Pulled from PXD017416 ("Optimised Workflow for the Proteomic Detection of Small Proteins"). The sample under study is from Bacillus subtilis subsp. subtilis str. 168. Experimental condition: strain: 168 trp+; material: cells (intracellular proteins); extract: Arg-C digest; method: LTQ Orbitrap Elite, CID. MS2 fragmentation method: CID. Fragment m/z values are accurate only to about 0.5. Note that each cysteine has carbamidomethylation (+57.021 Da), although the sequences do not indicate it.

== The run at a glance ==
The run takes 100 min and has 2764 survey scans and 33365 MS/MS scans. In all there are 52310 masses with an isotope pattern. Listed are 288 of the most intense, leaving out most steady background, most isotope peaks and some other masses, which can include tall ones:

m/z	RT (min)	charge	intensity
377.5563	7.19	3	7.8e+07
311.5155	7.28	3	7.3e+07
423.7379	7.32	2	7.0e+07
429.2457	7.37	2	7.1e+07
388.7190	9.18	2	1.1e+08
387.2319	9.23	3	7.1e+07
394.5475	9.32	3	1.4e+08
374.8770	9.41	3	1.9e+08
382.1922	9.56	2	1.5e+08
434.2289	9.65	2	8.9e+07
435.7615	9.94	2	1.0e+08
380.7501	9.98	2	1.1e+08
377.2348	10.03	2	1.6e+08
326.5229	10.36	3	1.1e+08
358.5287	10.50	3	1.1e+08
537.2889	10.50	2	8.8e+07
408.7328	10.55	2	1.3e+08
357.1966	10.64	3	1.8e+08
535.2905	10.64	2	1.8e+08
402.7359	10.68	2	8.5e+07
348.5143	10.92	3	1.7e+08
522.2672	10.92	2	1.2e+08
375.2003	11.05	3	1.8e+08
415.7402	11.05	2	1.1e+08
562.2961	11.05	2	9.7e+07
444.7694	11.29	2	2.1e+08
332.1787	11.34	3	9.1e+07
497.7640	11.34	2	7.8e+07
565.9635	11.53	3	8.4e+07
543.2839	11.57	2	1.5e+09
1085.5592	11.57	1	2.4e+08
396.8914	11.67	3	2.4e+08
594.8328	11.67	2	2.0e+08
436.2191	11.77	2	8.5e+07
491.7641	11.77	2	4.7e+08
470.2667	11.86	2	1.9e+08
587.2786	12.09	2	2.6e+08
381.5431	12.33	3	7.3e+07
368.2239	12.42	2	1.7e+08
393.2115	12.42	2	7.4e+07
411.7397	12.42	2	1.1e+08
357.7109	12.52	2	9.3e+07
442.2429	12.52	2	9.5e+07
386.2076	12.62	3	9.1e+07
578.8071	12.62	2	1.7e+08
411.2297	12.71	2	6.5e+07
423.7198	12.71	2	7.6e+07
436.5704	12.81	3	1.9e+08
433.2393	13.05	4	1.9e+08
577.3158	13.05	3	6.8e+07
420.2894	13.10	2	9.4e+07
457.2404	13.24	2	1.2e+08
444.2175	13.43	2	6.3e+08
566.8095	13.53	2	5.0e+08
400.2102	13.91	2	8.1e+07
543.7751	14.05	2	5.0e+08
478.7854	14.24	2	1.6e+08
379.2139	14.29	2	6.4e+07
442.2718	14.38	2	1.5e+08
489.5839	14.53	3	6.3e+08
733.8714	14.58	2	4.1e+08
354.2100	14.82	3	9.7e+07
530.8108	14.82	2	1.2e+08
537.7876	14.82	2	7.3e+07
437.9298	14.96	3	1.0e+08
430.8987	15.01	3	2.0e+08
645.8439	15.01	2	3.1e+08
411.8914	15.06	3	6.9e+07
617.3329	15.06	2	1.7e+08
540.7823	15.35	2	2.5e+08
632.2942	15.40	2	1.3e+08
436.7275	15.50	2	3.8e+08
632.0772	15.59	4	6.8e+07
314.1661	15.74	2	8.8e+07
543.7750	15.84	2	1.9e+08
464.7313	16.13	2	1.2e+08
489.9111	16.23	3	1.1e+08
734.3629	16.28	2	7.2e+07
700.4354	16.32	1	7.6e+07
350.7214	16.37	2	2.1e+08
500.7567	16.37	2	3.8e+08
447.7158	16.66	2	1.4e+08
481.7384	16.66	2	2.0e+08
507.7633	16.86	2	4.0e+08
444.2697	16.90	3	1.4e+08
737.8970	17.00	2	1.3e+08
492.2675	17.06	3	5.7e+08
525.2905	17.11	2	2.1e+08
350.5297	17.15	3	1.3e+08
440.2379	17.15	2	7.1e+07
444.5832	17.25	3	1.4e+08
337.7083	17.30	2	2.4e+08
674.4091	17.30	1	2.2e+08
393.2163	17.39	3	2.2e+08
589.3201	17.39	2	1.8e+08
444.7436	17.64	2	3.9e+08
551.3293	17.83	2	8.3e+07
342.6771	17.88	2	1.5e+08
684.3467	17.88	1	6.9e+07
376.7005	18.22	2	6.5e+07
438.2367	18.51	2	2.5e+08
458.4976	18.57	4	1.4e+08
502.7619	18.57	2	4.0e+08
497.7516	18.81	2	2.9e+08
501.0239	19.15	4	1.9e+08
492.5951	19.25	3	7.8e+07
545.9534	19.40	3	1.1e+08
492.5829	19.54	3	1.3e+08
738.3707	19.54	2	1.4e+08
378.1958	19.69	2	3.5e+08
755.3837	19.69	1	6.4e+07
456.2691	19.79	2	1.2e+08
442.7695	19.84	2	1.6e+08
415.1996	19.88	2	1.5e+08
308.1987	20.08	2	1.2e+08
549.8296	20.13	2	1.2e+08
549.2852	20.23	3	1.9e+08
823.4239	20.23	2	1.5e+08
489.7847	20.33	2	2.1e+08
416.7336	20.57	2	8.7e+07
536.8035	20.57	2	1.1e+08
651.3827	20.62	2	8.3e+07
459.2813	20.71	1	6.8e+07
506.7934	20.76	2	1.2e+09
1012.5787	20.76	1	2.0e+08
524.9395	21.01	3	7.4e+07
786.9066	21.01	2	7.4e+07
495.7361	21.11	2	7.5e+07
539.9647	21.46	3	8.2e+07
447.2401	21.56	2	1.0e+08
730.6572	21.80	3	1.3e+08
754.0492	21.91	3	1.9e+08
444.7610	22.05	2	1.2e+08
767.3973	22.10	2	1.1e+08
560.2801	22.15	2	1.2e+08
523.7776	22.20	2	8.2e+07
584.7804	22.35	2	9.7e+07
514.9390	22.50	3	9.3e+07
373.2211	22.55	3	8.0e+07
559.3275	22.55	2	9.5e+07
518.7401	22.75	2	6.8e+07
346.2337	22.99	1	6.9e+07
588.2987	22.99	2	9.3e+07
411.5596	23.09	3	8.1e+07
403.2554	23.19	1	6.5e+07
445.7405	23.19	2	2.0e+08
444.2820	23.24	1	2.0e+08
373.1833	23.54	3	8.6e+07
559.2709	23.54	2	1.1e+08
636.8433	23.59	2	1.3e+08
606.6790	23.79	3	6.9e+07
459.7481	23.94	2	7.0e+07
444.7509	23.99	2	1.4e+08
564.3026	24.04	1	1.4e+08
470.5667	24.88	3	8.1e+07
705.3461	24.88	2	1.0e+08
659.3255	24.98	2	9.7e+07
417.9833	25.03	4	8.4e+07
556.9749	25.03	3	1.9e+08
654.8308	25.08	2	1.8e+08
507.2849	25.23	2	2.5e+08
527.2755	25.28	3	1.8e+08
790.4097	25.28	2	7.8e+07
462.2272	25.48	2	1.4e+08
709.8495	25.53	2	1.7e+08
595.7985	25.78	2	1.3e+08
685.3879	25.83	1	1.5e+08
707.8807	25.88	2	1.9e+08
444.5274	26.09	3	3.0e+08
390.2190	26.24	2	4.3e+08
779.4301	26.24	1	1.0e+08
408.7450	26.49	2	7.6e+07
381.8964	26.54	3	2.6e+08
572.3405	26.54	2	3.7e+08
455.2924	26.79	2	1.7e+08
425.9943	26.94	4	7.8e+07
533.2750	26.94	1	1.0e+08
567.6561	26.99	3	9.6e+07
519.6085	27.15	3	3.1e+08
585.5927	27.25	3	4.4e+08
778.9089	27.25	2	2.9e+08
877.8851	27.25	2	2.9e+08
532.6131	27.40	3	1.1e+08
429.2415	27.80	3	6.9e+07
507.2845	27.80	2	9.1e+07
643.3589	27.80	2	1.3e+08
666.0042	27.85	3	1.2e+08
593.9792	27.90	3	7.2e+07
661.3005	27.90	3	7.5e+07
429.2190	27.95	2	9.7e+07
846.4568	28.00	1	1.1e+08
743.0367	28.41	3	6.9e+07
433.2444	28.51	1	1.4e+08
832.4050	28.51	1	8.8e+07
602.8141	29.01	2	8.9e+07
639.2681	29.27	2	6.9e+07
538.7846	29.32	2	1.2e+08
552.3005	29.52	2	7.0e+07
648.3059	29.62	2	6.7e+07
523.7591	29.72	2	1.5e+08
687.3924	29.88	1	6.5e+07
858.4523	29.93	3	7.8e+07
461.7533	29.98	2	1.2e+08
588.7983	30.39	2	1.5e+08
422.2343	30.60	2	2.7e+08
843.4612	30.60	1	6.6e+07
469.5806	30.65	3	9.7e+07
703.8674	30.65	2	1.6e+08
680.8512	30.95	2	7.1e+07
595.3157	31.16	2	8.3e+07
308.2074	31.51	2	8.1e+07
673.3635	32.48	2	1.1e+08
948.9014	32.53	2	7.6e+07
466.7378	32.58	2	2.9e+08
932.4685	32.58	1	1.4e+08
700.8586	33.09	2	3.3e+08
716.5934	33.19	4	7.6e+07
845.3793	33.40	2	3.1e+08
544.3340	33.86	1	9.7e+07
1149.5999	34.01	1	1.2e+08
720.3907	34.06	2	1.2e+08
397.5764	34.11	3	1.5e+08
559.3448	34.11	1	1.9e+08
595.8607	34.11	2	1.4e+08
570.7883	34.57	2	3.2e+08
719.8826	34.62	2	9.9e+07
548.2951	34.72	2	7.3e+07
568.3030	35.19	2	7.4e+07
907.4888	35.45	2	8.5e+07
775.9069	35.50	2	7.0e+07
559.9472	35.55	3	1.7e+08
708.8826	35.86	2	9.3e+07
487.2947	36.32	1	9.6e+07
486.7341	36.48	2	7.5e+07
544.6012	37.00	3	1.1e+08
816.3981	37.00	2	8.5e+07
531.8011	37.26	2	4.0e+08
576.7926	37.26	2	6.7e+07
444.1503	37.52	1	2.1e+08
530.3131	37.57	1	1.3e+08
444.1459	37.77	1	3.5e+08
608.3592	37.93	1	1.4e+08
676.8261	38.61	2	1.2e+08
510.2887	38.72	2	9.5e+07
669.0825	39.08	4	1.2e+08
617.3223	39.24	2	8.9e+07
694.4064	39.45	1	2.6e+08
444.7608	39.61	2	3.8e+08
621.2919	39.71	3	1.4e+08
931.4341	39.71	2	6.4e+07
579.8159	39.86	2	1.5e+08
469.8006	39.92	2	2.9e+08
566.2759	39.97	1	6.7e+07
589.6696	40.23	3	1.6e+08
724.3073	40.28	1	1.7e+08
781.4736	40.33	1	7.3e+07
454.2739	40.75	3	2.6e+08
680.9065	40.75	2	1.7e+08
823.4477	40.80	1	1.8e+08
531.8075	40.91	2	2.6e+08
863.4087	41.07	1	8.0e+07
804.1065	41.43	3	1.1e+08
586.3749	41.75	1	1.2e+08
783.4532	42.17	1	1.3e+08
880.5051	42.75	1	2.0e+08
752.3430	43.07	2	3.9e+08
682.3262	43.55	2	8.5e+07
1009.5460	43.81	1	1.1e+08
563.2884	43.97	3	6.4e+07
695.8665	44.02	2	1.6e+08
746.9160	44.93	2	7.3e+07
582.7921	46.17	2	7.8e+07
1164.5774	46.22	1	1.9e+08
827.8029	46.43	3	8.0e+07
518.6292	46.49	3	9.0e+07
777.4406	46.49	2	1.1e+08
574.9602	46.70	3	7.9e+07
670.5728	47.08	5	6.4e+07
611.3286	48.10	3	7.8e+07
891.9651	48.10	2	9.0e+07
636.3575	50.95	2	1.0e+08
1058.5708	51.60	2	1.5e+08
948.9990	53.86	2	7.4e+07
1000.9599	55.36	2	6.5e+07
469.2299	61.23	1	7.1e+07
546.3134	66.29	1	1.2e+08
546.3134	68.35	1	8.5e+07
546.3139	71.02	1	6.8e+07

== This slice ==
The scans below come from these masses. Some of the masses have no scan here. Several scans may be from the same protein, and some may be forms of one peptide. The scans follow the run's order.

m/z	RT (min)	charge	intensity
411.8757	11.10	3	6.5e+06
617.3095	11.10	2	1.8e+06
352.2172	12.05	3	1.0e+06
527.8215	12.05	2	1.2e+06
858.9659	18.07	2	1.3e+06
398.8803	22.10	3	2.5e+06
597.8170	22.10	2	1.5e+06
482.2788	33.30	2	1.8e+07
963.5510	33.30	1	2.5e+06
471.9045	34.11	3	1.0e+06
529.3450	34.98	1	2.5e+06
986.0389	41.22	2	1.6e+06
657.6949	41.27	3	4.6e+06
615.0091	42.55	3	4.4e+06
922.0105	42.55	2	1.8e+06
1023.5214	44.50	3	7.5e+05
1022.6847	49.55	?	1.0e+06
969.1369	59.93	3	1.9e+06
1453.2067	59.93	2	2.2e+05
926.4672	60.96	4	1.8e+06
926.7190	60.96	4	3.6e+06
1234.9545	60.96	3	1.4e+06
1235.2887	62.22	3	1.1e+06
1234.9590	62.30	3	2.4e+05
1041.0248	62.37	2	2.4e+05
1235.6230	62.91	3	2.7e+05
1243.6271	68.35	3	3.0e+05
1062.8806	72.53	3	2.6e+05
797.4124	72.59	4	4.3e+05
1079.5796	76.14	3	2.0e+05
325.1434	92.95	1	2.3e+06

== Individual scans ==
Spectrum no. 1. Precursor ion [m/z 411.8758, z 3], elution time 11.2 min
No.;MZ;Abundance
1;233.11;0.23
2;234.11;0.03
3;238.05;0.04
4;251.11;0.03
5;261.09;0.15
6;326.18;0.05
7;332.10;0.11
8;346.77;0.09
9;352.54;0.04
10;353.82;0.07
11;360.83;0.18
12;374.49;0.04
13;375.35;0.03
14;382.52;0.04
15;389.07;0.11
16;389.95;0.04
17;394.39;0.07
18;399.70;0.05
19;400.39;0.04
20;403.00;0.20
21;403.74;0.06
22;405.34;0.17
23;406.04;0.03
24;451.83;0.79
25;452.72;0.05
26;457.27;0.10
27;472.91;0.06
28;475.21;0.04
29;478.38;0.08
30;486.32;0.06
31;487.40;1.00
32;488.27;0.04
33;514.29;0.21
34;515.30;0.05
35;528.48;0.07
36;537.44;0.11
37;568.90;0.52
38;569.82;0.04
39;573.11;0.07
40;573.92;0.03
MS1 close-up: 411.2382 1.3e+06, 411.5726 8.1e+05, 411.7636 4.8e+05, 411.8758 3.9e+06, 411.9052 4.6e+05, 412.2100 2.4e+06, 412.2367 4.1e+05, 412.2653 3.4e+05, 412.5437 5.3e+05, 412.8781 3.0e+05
Peptide: PYAPGPHGPGQR (99%)
Marked peaks:
y4 457.27
y5 514.29
y6++ 326.18
y9++ 451.83
y10++ 487.40
y11++ 568.90
b2 261.09
b3 332.10
b5 486.32
b7++ 360.83
b8++ 389.07
a2 233.11
y5 isotope 515.30

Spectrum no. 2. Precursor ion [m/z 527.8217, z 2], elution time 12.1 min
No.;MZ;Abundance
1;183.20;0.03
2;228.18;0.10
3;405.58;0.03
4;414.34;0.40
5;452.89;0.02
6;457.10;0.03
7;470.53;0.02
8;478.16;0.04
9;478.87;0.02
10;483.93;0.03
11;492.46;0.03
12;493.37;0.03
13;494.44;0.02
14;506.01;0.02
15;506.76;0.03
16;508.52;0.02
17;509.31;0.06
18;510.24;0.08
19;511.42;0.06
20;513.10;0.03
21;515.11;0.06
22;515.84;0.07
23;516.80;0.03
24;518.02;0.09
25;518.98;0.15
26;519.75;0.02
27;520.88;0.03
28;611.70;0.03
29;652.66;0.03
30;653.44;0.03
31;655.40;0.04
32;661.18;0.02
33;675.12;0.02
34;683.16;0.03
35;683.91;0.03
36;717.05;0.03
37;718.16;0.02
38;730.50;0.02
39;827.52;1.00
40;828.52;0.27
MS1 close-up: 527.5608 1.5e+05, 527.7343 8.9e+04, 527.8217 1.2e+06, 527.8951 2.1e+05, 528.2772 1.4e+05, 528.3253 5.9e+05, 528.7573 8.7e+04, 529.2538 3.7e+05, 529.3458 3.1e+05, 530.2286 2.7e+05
Peptide: VKPGQTIGVR (99%)
Marked peaks:
y7 730.50
y8 827.52
y8++ 414.34
b2 228.18
b5 510.24
y6-H2O 655.40
b5-H2O 492.46
b5-NH3 493.37
p-H2O++ 518.98
y8 isotope 828.52

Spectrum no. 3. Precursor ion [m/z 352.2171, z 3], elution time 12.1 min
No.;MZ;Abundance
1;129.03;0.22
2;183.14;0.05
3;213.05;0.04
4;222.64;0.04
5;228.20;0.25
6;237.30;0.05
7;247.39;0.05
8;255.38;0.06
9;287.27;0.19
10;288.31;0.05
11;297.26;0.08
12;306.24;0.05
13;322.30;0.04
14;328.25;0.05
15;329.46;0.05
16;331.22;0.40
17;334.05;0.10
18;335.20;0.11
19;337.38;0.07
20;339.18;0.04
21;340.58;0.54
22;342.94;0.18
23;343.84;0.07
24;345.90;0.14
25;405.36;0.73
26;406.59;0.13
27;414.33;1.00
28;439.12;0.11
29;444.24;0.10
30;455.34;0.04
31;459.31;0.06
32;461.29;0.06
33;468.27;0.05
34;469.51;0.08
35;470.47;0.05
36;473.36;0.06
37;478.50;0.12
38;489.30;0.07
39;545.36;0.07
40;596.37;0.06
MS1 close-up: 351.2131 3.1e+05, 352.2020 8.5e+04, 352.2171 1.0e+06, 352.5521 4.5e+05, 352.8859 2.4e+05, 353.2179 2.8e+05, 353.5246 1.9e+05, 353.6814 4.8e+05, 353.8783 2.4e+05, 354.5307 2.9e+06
Peptide: VKPGQTIGVR (99%)
Marked peaks:
y3 331.22
y4 444.24
y5 545.36
y6++ 337.38
y8++ 414.33
y9++ 478.50
b2 228.20
b6++ 306.24
y8-H2O++ 405.36
y9-H2O++ 469.51

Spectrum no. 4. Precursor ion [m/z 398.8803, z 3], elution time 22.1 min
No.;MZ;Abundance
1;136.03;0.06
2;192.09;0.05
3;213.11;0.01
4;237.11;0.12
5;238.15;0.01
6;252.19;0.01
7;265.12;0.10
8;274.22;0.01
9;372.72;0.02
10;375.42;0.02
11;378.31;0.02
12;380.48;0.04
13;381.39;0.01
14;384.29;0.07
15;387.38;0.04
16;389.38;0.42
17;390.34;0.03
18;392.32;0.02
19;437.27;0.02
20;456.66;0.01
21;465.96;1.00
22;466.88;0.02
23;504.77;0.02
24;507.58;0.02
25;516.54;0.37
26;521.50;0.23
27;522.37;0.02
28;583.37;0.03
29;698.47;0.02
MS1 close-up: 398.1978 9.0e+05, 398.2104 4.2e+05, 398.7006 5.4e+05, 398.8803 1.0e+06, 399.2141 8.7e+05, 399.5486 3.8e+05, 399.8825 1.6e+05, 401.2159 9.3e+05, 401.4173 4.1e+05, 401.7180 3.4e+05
Peptide: YTGPSWKLSR (99%)
Marked peaks:
y3 375.42
y7++ 437.27
y8++ 465.96
y9++ 516.54
b2 265.12
a2 237.11

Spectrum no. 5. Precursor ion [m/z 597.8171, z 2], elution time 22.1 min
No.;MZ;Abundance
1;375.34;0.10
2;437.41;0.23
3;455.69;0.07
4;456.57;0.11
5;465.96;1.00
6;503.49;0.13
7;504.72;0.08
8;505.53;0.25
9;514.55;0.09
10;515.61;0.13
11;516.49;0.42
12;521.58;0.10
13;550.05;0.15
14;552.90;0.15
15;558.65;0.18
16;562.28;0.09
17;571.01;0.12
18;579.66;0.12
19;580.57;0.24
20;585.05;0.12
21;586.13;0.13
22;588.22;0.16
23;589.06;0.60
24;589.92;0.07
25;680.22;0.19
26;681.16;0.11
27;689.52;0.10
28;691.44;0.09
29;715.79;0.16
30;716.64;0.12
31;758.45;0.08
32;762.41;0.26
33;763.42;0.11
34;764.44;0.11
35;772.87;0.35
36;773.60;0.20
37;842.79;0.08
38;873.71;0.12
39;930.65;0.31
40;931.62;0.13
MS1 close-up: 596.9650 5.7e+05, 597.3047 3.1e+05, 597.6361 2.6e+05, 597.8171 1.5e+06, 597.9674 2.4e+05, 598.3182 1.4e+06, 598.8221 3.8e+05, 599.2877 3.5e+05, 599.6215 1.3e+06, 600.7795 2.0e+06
The same neutral mass as scan 4, in a different charge state and at about the same time. Recurring here: that scan's y3, y7++, y8++ and y9++.
Peptide: YTGPSWKLSR (99%)
Marked peaks:
y3 375.34
y4 503.49
y5 689.52
y7 873.71
y7++ 437.41
y8 930.65
y8++ 465.96
y9++ 516.49
y6-H2O 758.45
p-H2O++ 589.06
y8 isotope 931.62

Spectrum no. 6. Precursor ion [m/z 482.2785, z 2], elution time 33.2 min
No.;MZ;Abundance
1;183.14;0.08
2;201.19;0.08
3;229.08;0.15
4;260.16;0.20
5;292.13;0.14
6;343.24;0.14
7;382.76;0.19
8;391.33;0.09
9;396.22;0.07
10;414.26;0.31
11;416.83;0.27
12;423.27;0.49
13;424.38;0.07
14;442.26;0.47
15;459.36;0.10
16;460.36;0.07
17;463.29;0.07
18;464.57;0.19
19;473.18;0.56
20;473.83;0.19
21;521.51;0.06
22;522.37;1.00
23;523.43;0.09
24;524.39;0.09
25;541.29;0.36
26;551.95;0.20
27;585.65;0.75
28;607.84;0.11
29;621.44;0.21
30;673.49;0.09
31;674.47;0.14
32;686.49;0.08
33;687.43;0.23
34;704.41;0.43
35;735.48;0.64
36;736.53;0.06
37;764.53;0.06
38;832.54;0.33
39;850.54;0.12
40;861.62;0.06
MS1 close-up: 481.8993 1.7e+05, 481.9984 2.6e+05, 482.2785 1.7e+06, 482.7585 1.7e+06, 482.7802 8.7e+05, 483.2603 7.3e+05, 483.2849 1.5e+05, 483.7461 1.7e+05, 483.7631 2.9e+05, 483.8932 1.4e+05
Peptide: LDNVVYKL (99%)
Marked peaks:
y2 260.16
y3 423.27
y4 522.37
y5 621.44
y6 735.48
y7 850.54
b2 229.08
b3 343.24
b4 442.26
b5 541.29
b6 704.41
b7 832.54
b6-NH3 687.43
a2 201.19
b7++ or y7-H2O++ 416.83
p-H2O++ 473.18
y4 isotope 523.43
y6 isotope 736.53

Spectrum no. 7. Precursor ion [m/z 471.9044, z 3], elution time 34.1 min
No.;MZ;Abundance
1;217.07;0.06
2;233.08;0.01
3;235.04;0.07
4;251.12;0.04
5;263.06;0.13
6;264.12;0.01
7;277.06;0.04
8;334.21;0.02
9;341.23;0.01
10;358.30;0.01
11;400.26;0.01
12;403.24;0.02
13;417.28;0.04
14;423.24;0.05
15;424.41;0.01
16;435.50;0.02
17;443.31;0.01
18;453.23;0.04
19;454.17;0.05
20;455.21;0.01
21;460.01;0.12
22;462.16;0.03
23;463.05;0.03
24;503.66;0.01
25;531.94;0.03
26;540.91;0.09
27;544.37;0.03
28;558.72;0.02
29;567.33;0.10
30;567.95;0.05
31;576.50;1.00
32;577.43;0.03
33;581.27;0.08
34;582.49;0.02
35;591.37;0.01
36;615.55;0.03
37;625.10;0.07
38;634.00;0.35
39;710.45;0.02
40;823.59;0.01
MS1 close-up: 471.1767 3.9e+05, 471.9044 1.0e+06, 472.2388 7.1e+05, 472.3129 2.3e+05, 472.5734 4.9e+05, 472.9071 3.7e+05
Peptide: FDAEKLEGTFTR (99%)
Marked peaks:
y3 423.24
y5 581.27
y6 710.45
y9++ 540.91
y10++ 576.50
y11++ 634.00
b2 263.06
b7++ 417.28
y9-H2O++ 531.94
y10-H2O++ 567.33
a2 235.04
y3 isotope 424.41

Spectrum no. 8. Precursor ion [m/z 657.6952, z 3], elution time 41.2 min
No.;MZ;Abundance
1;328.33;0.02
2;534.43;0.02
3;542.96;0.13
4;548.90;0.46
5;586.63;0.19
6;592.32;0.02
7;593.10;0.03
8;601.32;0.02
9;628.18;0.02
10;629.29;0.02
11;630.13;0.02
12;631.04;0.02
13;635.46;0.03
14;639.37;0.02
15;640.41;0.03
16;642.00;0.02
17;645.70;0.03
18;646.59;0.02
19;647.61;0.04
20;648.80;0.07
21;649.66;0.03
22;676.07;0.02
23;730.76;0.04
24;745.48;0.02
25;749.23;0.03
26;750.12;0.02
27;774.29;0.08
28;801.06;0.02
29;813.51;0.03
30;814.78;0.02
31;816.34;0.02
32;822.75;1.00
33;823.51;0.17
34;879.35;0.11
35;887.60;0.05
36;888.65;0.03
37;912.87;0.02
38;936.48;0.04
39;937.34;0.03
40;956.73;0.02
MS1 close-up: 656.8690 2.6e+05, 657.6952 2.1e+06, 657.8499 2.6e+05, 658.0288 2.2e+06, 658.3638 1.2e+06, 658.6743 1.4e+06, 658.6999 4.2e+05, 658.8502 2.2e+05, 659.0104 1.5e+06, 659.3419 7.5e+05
Peptide: VDIPSYLVKPGQTIGVRE (99%)
Marked peaks:
y10++ 542.96
y11++ 592.32
y15++ 822.75
y15+++ 548.90
y16++ 879.35
y16+++ 586.63
y17++ 936.48
b3 328.33
b8 887.60
b8 isotope 888.65

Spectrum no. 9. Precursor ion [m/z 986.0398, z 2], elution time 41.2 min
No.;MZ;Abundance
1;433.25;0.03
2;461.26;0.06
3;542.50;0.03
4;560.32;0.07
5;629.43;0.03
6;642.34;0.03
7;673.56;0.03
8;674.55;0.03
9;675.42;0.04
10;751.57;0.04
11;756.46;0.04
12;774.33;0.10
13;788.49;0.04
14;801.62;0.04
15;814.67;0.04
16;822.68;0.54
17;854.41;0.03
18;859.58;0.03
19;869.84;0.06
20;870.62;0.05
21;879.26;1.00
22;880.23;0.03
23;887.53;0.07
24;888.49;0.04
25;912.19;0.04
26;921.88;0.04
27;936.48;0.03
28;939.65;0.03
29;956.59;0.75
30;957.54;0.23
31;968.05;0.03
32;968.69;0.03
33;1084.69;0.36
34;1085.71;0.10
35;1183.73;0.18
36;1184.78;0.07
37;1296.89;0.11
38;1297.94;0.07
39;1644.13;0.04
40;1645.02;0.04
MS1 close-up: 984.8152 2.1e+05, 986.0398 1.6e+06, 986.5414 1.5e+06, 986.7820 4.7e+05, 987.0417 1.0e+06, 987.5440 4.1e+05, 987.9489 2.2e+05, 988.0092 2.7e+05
The same neutral mass as scan 8, in a different charge state and at about the same time. Recurring here: that scan's b8, y15++ and y16++.
Peptide: VDIPSYLVKPGQTIGVRE (99%)
Marked peaks:
y6 674.55
y9 956.59
y10 1084.69
y11 1183.73
y12 1296.89
y14++ 774.33
y15 1644.13
y15++ 822.68
y16++ 879.26
b6 675.42
b7 788.49
b8 887.53
b14++ 756.46
y9-NH3 939.65
b8 isotope 888.49
y9 isotope 957.54
y10 isotope 1085.71
y11 isotope 1184.78
y15 isotope 1645.02

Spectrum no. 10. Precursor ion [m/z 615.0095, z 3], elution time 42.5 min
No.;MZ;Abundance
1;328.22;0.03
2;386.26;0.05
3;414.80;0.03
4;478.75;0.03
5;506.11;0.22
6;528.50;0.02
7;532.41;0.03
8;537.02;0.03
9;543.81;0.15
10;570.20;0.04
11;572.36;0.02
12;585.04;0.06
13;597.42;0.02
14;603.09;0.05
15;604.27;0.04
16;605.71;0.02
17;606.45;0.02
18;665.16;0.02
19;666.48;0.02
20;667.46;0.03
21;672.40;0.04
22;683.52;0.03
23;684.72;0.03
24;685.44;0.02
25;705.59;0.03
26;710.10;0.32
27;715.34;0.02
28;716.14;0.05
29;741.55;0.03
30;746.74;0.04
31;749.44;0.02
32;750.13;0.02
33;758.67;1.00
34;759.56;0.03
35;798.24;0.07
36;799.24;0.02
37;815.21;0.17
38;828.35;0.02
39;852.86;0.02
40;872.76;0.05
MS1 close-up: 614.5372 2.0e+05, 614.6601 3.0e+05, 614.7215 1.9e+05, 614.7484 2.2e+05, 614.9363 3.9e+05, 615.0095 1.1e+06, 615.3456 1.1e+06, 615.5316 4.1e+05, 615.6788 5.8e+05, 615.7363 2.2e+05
Relative to scan 8, this peptide measures about 128.06 Da lighter. Shared peaks include that scan's b3. Moved by the same mass, divided by the ion's charge: scan 8's y10++ to 478.75 (y9++ here), y15++ to 758.67 (y14++ here), y15+++ to 506.11 (y14+++ here), y16++ to 815.21 (y15++ here), y16+++ to 543.81 (y15+++ here).
Peptide: VDIPSYLVKPGQ(deam)TIGVR (85%) or another sequence or form (15%)
Marked peaks:
y8 828.35
y8++ 414.80
y9++ 478.75
y13++ 710.10
y14++ 758.67
y14+++ 506.11
y15++ 815.21
y15+++ 543.81
b3 328.22

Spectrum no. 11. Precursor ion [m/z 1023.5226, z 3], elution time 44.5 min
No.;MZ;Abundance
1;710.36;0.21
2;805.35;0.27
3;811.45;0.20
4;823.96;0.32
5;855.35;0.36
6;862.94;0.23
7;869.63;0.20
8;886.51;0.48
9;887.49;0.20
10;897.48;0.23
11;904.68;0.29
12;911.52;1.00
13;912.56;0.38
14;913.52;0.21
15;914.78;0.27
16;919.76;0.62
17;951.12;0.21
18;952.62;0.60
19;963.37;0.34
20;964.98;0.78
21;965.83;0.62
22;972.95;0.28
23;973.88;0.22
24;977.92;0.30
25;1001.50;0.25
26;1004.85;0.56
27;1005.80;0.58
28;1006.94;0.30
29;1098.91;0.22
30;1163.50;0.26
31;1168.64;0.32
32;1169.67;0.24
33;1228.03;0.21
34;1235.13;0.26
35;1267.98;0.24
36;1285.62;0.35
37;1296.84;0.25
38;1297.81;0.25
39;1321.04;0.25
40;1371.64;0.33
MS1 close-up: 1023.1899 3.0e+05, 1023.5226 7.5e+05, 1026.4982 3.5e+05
Peptide: LVLTADEEGKGYGLPVKQ(deam)SGIPEEFSFR via the M+1 peak (90%)
Marked peaks:
y7 911.52
y10 1168.64
y11 1297.81
y14++ 811.45
y17++ 977.92
y20++ 1098.91
y21++ 1163.50
y22++ 1228.03
y23++ 1285.62
y25++ 1371.64
y26+++ 952.62
y24++ or b25-H2O++ 1321.04
y7 isotope 912.56
y10 isotope 1169.67

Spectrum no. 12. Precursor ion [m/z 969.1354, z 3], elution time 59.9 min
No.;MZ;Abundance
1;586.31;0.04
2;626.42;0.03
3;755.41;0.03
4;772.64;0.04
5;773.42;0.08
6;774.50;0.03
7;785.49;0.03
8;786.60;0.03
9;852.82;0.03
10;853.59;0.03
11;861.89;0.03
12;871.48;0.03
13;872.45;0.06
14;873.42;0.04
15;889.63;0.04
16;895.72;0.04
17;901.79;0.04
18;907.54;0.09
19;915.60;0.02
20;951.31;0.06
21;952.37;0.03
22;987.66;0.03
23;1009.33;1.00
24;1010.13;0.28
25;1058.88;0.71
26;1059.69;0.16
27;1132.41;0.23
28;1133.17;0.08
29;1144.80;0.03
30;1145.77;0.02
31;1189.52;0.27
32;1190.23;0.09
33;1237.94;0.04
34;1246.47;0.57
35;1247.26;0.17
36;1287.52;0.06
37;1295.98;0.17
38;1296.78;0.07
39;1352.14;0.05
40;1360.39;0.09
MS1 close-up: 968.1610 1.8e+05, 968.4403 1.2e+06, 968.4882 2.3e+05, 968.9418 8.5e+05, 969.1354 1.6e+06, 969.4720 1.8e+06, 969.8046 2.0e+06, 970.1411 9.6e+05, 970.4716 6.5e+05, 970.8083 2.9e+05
Peptide: SVEVNNFVPEYLTFDAEKLEGTFTR (90%)
Marked peaks:
y17++ 1009.33
y18++ 1058.88
y19++ 1132.41
y20++ 1189.52
y21++ 1246.47
y22++ 1295.98
y23++ 1360.39
y23+++ 907.54
b8 889.63
b7-NH3 773.42
b8-H2O 871.48
b8-NH3 872.45
b7-NH3 isotope 774.50
b8-NH3 isotope 873.42

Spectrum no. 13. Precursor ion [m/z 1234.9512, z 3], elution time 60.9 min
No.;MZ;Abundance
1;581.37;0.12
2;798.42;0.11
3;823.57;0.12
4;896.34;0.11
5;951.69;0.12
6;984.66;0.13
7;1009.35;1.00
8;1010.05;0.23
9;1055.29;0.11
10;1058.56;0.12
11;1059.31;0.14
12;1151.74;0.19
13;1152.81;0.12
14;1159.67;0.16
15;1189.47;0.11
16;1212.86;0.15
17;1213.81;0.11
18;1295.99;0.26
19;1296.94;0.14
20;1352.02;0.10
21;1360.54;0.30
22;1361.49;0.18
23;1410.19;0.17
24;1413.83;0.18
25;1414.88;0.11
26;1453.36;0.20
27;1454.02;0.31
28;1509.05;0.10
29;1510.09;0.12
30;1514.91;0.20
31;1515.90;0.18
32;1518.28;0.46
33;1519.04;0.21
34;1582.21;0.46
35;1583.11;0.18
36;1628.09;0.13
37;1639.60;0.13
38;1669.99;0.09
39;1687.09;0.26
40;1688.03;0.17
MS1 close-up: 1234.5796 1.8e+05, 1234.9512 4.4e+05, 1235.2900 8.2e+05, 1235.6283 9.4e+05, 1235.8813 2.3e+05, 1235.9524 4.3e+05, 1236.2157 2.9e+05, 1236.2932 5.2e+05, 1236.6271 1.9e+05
Relative to scan 12, this peptide measures about 797.45 Da heavier. The peaks in common include that scan's y17++, y18++, y20++, y22++ and y23++. Shifted by that mass: that scan's b8 to 1687.09 (b15 here).
Peptide: NLSIIKESVEVNNFVPEYLTFDAEKLEGTFTR (99%)
Marked peaks:
y5 581.37
y7 823.57
y8 951.69
y10 1151.74
y12 1413.83
y13 1514.91
y14 1628.09
y15++ 896.34
y17++ 1009.35
y18++ 1058.56
y20++ 1189.47
y22++ 1295.99
y23++ 1360.54
y24++ 1410.19
y25++ 1453.36
y27++ 1582.21
y30+++ 1159.67
b9 984.66
b11 1212.86
b15 1687.09
y26-H2O++ 1509.05
b15-NH3 1669.99
y10 isotope 1152.81
b11 isotope 1213.81
y12 isotope 1414.88
y13 isotope 1515.90
b15 isotope 1688.03

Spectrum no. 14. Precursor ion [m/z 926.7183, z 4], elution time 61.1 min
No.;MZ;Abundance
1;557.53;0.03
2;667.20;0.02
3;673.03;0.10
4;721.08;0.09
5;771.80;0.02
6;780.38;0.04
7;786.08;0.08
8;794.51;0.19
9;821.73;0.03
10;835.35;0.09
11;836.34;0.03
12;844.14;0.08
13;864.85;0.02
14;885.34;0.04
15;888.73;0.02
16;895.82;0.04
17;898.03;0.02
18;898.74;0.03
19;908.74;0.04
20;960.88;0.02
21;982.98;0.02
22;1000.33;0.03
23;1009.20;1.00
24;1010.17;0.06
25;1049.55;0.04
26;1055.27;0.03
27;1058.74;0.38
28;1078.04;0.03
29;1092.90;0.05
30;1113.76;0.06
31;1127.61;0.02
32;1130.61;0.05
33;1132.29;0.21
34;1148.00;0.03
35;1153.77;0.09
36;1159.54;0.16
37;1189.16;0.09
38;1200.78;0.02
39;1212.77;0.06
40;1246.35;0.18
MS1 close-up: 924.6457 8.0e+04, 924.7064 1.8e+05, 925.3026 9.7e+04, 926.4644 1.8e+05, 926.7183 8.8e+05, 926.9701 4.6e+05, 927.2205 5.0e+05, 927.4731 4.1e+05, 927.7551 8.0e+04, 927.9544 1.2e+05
Peptide: NLSIIKESVEVNNFVPEYLTFDAEKLEGTFTR via the M+1 peak (75%) or NLSIIKESVEVN(deam)NFVPEYLTFDAEKLEGTFTR (10%) or another sequence or form (15%)
Marked peaks for the leading candidate:
y17++ 1009.20
y17+++ 673.03
y18++ 1058.74
y19++ 1132.29
y20++ 1189.16
y21++ 1246.35
y30+++ 1159.54
b10 1113.76
b10++ 557.53
b11 1212.77
b13++ 721.08
b14++ 794.51
b15++ 844.14

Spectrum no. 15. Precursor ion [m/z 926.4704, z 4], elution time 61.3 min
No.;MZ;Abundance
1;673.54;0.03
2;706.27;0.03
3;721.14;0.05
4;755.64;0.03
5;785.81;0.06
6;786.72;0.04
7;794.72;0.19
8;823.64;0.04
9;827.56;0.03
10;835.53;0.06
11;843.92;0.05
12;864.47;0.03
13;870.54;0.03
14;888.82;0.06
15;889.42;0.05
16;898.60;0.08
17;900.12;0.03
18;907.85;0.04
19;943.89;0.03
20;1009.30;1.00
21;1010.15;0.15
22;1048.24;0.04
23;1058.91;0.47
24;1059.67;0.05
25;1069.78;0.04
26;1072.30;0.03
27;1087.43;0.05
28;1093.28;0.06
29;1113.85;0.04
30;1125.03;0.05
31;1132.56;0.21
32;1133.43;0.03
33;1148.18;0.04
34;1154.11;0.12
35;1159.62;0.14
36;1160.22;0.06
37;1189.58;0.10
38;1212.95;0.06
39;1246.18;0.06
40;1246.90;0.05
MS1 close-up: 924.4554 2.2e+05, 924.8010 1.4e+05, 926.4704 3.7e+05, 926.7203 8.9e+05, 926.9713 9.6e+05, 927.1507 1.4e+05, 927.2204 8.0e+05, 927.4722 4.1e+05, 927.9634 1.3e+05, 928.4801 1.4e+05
The same neutral mass as scan 13, in a different charge state and at about the same time. The peaks in common include scan 13's y17++, y18++, y20++ and y30+++.
Peptide: NLSIIKESVEVNNFVPEYLTFDAEKLEGTFTR (90%)
Marked peaks:
y17++ 1009.30
y18++ 1058.91
y19++ 1132.56
y20++ 1189.58
y21++ 1246.18
y30+++ 1159.62
b14++ 794.72

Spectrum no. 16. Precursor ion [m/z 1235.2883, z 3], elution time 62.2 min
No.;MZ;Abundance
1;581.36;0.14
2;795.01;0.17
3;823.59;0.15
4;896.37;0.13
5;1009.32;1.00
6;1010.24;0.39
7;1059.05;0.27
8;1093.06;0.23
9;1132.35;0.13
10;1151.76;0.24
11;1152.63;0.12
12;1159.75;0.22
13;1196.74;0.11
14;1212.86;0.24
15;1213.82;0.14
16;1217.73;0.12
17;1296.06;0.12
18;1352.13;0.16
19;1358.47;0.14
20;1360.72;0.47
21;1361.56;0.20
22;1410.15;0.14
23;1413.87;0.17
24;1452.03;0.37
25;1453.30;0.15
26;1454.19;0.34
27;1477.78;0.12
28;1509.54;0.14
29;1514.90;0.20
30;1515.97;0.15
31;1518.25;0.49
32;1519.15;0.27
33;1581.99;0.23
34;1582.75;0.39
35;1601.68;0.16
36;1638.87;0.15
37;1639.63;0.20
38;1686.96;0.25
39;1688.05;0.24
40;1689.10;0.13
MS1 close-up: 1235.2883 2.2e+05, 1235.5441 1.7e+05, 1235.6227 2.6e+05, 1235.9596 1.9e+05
Peptide: NLSIIKESVEVNN(deam)FVPEYLTFDAEKLEGTFTR (25%) or NLSIIKESVEVN(deam)NFVPEYLTFDAEKLEGTFTR (15%) or another sequence or form (60%)
Marked peaks for the leading candidate:
y5 581.36
y7 823.59
y10 1151.76
y12 1413.87
y13 1514.90
y15++ 896.37
y17++ 1009.32
y19++ 1132.35
y23++ 1360.72
y24++ 1410.15
y25++ 1454.19
y26++ 1518.25
y27++ 1582.75
y28++ 1638.87
y28+++ 1093.06
y30+++ 1159.75
b11 1212.86
b14++ 795.01
y26-H2O++ 1509.54
b28-H2O++ 1581.99
y10 isotope 1152.63
b11 isotope 1213.82
y13 isotope 1515.97

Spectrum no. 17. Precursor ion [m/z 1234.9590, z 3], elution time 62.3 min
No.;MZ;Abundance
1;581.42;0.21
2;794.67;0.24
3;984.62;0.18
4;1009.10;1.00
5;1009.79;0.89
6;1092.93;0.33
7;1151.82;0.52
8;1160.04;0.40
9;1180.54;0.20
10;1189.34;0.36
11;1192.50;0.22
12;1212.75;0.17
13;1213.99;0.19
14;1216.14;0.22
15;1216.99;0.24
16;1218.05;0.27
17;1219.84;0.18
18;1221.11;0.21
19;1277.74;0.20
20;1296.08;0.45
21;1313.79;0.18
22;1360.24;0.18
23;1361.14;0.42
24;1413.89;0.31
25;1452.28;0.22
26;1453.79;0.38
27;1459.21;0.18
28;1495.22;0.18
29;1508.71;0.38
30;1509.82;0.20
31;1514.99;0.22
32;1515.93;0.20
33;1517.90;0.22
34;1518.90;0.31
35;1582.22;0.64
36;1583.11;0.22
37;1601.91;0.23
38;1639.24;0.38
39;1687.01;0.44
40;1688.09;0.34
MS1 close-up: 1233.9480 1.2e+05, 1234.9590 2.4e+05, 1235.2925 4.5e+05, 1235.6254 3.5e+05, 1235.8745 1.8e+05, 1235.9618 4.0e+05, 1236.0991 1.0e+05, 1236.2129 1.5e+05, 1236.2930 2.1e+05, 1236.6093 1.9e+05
Same neutral mass as scan 15, at another charge. Recurring here: scan 15's b14++, y17++ and y20++.
Peptide: NLSIIKESVEVNNFVPEYLTFDAEKLEGTFTR (90%)
Marked peaks:
y5 581.42
y10 1151.82
y12 1413.89
y13 1514.99
y17++ 1009.10
y20++ 1189.34
y22++ 1296.08
y23++ 1360.24
y26++ 1517.90
y27++ 1582.22
y28+++ 1092.93
b9 984.62
b11 1212.75
b14++ 794.67
b15 1687.01
y13 isotope 1515.93
b15 isotope 1688.09

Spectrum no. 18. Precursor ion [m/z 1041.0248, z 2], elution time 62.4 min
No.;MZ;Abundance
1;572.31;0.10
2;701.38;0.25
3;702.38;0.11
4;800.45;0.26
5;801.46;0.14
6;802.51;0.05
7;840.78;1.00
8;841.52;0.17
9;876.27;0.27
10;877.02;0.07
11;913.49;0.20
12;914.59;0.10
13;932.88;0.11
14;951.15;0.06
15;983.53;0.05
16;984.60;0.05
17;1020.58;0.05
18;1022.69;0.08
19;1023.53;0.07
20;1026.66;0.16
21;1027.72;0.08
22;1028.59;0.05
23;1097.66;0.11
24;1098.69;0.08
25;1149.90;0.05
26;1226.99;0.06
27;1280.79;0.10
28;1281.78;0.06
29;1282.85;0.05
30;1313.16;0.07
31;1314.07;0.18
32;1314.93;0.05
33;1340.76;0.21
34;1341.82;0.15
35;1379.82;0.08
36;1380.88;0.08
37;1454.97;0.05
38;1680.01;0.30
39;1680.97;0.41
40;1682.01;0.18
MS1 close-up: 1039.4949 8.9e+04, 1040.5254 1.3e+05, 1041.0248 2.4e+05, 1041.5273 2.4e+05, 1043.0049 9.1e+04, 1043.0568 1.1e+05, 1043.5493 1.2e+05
Peptide: SELAPEIN(deam)EALIVEFYSR (70%) or SELAPEINEALIVEFYSR via the M+1 peak (25%)
Marked peaks for the leading candidate:
y4 572.31
y5 701.38
y6 800.45
y7 913.49
y8 1026.66
y9 1097.66
y12 1454.97
y14 1680.97
y14++ 840.78
b13 1380.88
y5 isotope 702.38
y6 isotope 801.46
y7 isotope 914.59
y8 isotope 1027.72
y9 isotope 1098.69
y14 isotope 1682.01

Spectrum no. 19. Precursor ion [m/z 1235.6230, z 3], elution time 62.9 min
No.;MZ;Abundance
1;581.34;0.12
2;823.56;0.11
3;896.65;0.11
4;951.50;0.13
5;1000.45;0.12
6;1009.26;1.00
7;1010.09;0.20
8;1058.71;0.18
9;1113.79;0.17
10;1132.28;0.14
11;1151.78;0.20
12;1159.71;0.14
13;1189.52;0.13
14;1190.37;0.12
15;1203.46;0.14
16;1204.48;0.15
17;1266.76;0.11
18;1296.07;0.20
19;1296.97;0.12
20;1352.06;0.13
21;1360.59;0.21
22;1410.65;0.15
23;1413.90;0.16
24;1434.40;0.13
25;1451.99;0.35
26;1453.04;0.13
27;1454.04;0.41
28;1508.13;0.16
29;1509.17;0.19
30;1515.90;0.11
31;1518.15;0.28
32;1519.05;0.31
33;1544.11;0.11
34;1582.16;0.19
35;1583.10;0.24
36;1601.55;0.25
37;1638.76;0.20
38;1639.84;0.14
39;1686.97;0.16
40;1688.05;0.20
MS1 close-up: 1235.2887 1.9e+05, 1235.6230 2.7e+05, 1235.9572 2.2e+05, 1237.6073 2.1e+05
Peptide: NLSIIKESVEVNN(deam)FVPEYLTFDAEKLEGTFTR via the M+1 peak (55%) or NLSIIKESVEVN(deam)NFVPEYLTFDAEKLEGTFTR via the M+1 peak (25%) or N(deam)LSIIKESVEVNN(deam)FVPEYLTFDAEKLEGTFTR (5%) or another sequence or form (15%)
Marked peaks for the leading candidate:
y5 581.34
y7 823.56
y8 951.50
y10 1151.78
y11 1266.76
y12 1413.90
y17++ 1009.26
y18++ 1058.71
y19++ 1132.28
y24++ 1410.65
y25++ 1454.04
b10 1113.79
b15 1688.05
b28-H2O++ or y27++ 1582.16

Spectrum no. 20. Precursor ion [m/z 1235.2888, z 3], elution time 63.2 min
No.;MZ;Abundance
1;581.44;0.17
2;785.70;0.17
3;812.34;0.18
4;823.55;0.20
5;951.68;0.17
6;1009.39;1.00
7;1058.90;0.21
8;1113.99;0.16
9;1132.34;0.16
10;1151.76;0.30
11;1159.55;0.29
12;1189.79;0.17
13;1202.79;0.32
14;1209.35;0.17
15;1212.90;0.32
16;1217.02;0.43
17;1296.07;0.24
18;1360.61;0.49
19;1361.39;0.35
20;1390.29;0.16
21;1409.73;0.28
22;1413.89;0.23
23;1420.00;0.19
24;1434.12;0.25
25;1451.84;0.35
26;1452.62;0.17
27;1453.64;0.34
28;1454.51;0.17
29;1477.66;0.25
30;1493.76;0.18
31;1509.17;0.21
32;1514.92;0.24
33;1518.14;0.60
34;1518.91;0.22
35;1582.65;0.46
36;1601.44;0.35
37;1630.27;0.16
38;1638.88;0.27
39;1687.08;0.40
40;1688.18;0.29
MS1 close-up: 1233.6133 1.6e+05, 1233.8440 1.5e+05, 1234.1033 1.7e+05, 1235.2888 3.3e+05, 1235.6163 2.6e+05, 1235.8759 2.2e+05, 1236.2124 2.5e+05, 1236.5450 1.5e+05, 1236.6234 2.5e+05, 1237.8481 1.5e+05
Peptide: NLSIIKESVEVNN(deam)FVPEYLTFDAEKLEGTFTR (50%) or NLSIIKESVEVN(deam)NFVPEYLTFDAEKLEGTFTR (15%) or another sequence or form (35%)
Marked peaks for the leading candidate:
y5 581.44
y7 823.55
y8 951.68
y10 1151.76
y12 1413.89
y13 1514.92
y17++ 1009.39
y18++ 1058.90
y19++ 1132.34
y20++ 1189.79
y23++ 1360.61
y25++ 1453.64
y26++ 1518.14
y27++ 1582.65
y28++ 1638.88
b11 1212.90

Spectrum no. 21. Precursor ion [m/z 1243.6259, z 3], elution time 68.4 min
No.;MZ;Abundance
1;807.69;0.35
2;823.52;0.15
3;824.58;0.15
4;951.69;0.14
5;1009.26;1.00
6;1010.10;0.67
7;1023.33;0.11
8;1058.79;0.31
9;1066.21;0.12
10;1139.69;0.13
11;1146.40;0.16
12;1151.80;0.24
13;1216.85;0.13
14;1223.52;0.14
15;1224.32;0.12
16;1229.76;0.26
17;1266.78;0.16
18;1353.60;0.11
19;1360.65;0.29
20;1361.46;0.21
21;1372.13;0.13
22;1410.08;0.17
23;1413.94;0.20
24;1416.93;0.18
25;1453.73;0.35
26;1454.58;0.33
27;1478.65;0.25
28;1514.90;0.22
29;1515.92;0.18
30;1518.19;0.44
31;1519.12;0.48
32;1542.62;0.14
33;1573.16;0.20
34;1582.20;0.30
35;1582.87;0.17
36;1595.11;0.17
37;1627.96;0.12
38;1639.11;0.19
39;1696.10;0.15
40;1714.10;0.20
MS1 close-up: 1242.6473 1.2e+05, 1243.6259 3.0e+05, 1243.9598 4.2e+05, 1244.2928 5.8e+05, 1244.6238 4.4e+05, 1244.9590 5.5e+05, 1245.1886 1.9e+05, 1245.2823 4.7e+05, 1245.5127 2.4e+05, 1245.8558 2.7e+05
Peptide: (+26)-NLSIIKESVEVNNFVPEYLTFDAEKLEGTFTR (30%) or another sequence or form (70%)
Marked peaks:
y7 823.52
y8 951.69
y10 1151.80
y11 1266.78
y12 1413.94
y13 1514.90
y14 1627.96
y17++ 1009.26
y18++ 1058.79
y23++ 1360.65
y24++ 1410.08
y26++ 1518.19
y27++ 1582.20
b10 1139.69
b14++ 807.69
b15-NH3 1696.10
b21-H2O++ 1223.52
y13 isotope 1515.92

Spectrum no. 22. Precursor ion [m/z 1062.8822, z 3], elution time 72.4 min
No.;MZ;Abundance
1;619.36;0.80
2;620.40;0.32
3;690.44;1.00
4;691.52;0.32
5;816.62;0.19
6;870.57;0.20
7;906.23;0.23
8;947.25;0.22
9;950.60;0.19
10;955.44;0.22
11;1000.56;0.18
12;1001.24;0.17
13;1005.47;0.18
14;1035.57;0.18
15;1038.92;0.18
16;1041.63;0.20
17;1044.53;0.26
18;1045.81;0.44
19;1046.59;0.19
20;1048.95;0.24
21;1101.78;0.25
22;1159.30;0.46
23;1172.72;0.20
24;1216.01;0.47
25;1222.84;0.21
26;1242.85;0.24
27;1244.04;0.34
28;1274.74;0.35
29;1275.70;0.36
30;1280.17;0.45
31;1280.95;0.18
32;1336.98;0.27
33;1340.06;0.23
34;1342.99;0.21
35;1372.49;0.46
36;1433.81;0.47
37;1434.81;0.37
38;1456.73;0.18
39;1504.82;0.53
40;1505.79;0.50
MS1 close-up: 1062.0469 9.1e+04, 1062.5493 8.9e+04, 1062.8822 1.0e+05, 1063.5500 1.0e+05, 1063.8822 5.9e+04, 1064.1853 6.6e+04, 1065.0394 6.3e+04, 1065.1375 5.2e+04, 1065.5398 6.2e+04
Peptide: KAEDALEIDTTSLSIQEVADKILEAVEQK (99%)
Marked peaks:
y7 816.62
y10 1172.72
y18++ 1000.56
y20++ 1101.78
y21++ 1159.30
y22++ 1216.01
y23++ 1280.17
y24++ 1336.98
y25++ 1372.49
b8 870.57
b12 1274.74
b23++ 1242.85
b25++ or y12 1342.99
b27++ or b14-H2O 1456.73

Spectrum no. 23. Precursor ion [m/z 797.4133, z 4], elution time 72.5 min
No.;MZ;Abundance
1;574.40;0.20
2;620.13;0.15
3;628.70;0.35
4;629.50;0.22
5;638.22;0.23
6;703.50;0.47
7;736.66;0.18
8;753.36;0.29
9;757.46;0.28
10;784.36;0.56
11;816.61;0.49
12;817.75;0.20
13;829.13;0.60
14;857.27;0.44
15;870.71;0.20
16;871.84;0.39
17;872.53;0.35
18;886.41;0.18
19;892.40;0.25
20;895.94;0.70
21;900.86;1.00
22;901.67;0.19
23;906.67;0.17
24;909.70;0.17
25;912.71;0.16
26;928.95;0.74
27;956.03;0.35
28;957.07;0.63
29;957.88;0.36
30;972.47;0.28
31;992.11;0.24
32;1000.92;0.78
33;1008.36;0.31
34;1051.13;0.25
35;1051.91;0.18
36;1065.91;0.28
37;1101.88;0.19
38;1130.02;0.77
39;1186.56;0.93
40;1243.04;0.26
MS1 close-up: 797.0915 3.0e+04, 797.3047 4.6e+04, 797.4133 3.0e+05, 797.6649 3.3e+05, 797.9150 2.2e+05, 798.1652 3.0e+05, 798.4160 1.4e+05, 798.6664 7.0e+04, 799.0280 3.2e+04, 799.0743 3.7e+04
Same neutral mass as scan 22, at another charge and at about the same time. Recurring here: that scan's b8, b23++, y7, y18++ and y20++.
Peptide: KAEDALEIDTTSLSIQEVADKILEAVEQK (99%)
Marked peaks:
y5 574.40
y6 703.50
y7 816.61
y13++ 736.66
y15++ 857.27
y16++ 900.86
y17++ 957.07
y18++ 1000.92
y19++ 1051.13
y20++ 1101.88
b7 757.46
b8 870.71
b12++ 638.22
b18++ 972.47
b19++ 1008.36
b20++ 1065.91
b21++ 1130.02
b22++ 1186.56
b23++ 1243.04
b23+++ 829.13
b25+++ 895.94
b26+++ 928.95
y8-NH3 912.71
y7 isotope 817.75

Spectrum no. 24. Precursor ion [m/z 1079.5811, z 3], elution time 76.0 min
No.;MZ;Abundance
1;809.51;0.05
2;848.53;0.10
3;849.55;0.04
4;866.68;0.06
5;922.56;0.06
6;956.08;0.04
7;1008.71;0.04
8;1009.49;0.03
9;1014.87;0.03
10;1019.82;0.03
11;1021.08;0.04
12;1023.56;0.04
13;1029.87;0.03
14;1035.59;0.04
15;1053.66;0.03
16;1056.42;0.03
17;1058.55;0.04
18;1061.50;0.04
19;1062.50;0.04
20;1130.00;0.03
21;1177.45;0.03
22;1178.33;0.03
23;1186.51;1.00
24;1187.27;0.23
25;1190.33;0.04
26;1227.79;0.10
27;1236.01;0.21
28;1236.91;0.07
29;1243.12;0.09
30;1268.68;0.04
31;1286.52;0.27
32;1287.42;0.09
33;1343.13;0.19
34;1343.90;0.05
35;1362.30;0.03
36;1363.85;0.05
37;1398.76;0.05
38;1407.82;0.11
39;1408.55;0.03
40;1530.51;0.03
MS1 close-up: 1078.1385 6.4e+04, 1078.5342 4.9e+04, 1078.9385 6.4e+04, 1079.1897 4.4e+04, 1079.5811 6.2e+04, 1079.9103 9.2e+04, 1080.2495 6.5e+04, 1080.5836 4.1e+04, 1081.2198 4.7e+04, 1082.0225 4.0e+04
Peptide: GLGPVELTVPYAEPTLHVLTNILGFTEISR (90%)
Marked peaks:
y7 809.51
y8 922.56
y12 1363.85
y17++ 956.08
y21++ 1186.51
y22++ 1236.01
y23++ 1286.52
y24++ 1343.13
b9 866.68
b24++ 1243.12

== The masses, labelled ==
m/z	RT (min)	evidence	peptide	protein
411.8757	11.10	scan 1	PYAPGPHGPGQR	rpsD
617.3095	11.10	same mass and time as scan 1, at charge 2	PYAPGPHGPGQR	rpsD
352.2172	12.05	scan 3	VKPGQTIGVR	rpsD
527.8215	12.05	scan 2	VKPGQTIGVR	rpsD
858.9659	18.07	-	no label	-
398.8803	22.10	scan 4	YTGPSWKLSR	rpsD
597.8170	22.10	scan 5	YTGPSWKLSR	rpsD
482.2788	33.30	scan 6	LDNVVYKL	rpsD
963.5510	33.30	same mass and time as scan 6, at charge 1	LDNVVYKL	rpsD
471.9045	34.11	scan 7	FDAEKLEGTFTR	rpsD
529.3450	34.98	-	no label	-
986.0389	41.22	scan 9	VDIPSYLVKPGQTIGVRE	rpsD
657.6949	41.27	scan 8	VDIPSYLVKPGQTIGVRE	rpsD
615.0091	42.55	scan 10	VDIPSYLVKPGQ(deam)TIGVR	rpsD
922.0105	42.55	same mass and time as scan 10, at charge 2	VDIPSYLVKPGQ(deam)TIGVR	rpsD
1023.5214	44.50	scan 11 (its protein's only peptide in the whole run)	LVLTADEEGKGYGLPVKQ(deam)SGIPEEFSFR via the M+1 peak	mhqA (rests on one peptide)
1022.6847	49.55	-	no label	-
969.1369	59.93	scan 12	SVEVNNFVPEYLTFDAEKLEGTFTR	rpsD
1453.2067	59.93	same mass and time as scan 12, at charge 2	SVEVNNFVPEYLTFDAEKLEGTFTR	rpsD
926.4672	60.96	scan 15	NLSIIKESVEVNNFVPEYLTFDAEKLEGTFTR	rpsD
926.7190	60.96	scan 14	NLSIIKESVEVNNFVPEYLTFDAEKLEGTFTR via the M+1 peak (uncertain)	rpsD
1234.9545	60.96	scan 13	NLSIIKESVEVNNFVPEYLTFDAEKLEGTFTR	rpsD
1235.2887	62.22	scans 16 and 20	NLSIIKESVEVNN(deam)FVPEYLTFDAEKLEGTFTR (only a guess)	rpsD, if the peptide is right
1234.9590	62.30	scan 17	NLSIIKESVEVNNFVPEYLTFDAEKLEGTFTR	rpsD
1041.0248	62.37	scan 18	SELAPEIN(deam)EALIVEFYSR (uncertain)	rpsD
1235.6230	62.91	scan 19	NLSIIKESVEVNN(deam)FVPEYLTFDAEKLEGTFTR via the M+1 peak (modification uncertain)	rpsD
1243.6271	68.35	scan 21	(+26)-NLSIIKESVEVNNFVPEYLTFDAEKLEGTFTR (only a guess)	rpsD, if the peptide is right
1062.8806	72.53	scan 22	KAEDALEIDTTSLSIQEVADKILEAVEQK	cmk
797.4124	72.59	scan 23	KAEDALEIDTTSLSIQEVADKILEAVEQK	cmk
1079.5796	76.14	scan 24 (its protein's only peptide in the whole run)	GLGPVELTVPYAEPTLHVLTNILGFTEISR	mhqA (rests on one peptide)
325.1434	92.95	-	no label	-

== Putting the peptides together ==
- Scans 1, 2, 3, 4, 5, 6, 7, 8, 9, 10, 12, 13, 14, 15, 17, 18 and 19: 10 peptides of Small ribosomal subunit protein uS4 (rpsD, P21466). These scans cover residues 4-13, 30-41, 94-101, 126-143, 147-178 and 183-200 of its 200 residues. Scans 16, 20 and 21 may belong here too.
- Scans 11 and 24: 2 peptides of Putative ring-cleaving dioxygenase MhqA (mhqA, O34689). These scans cover residues 126-183 of its 316 residues.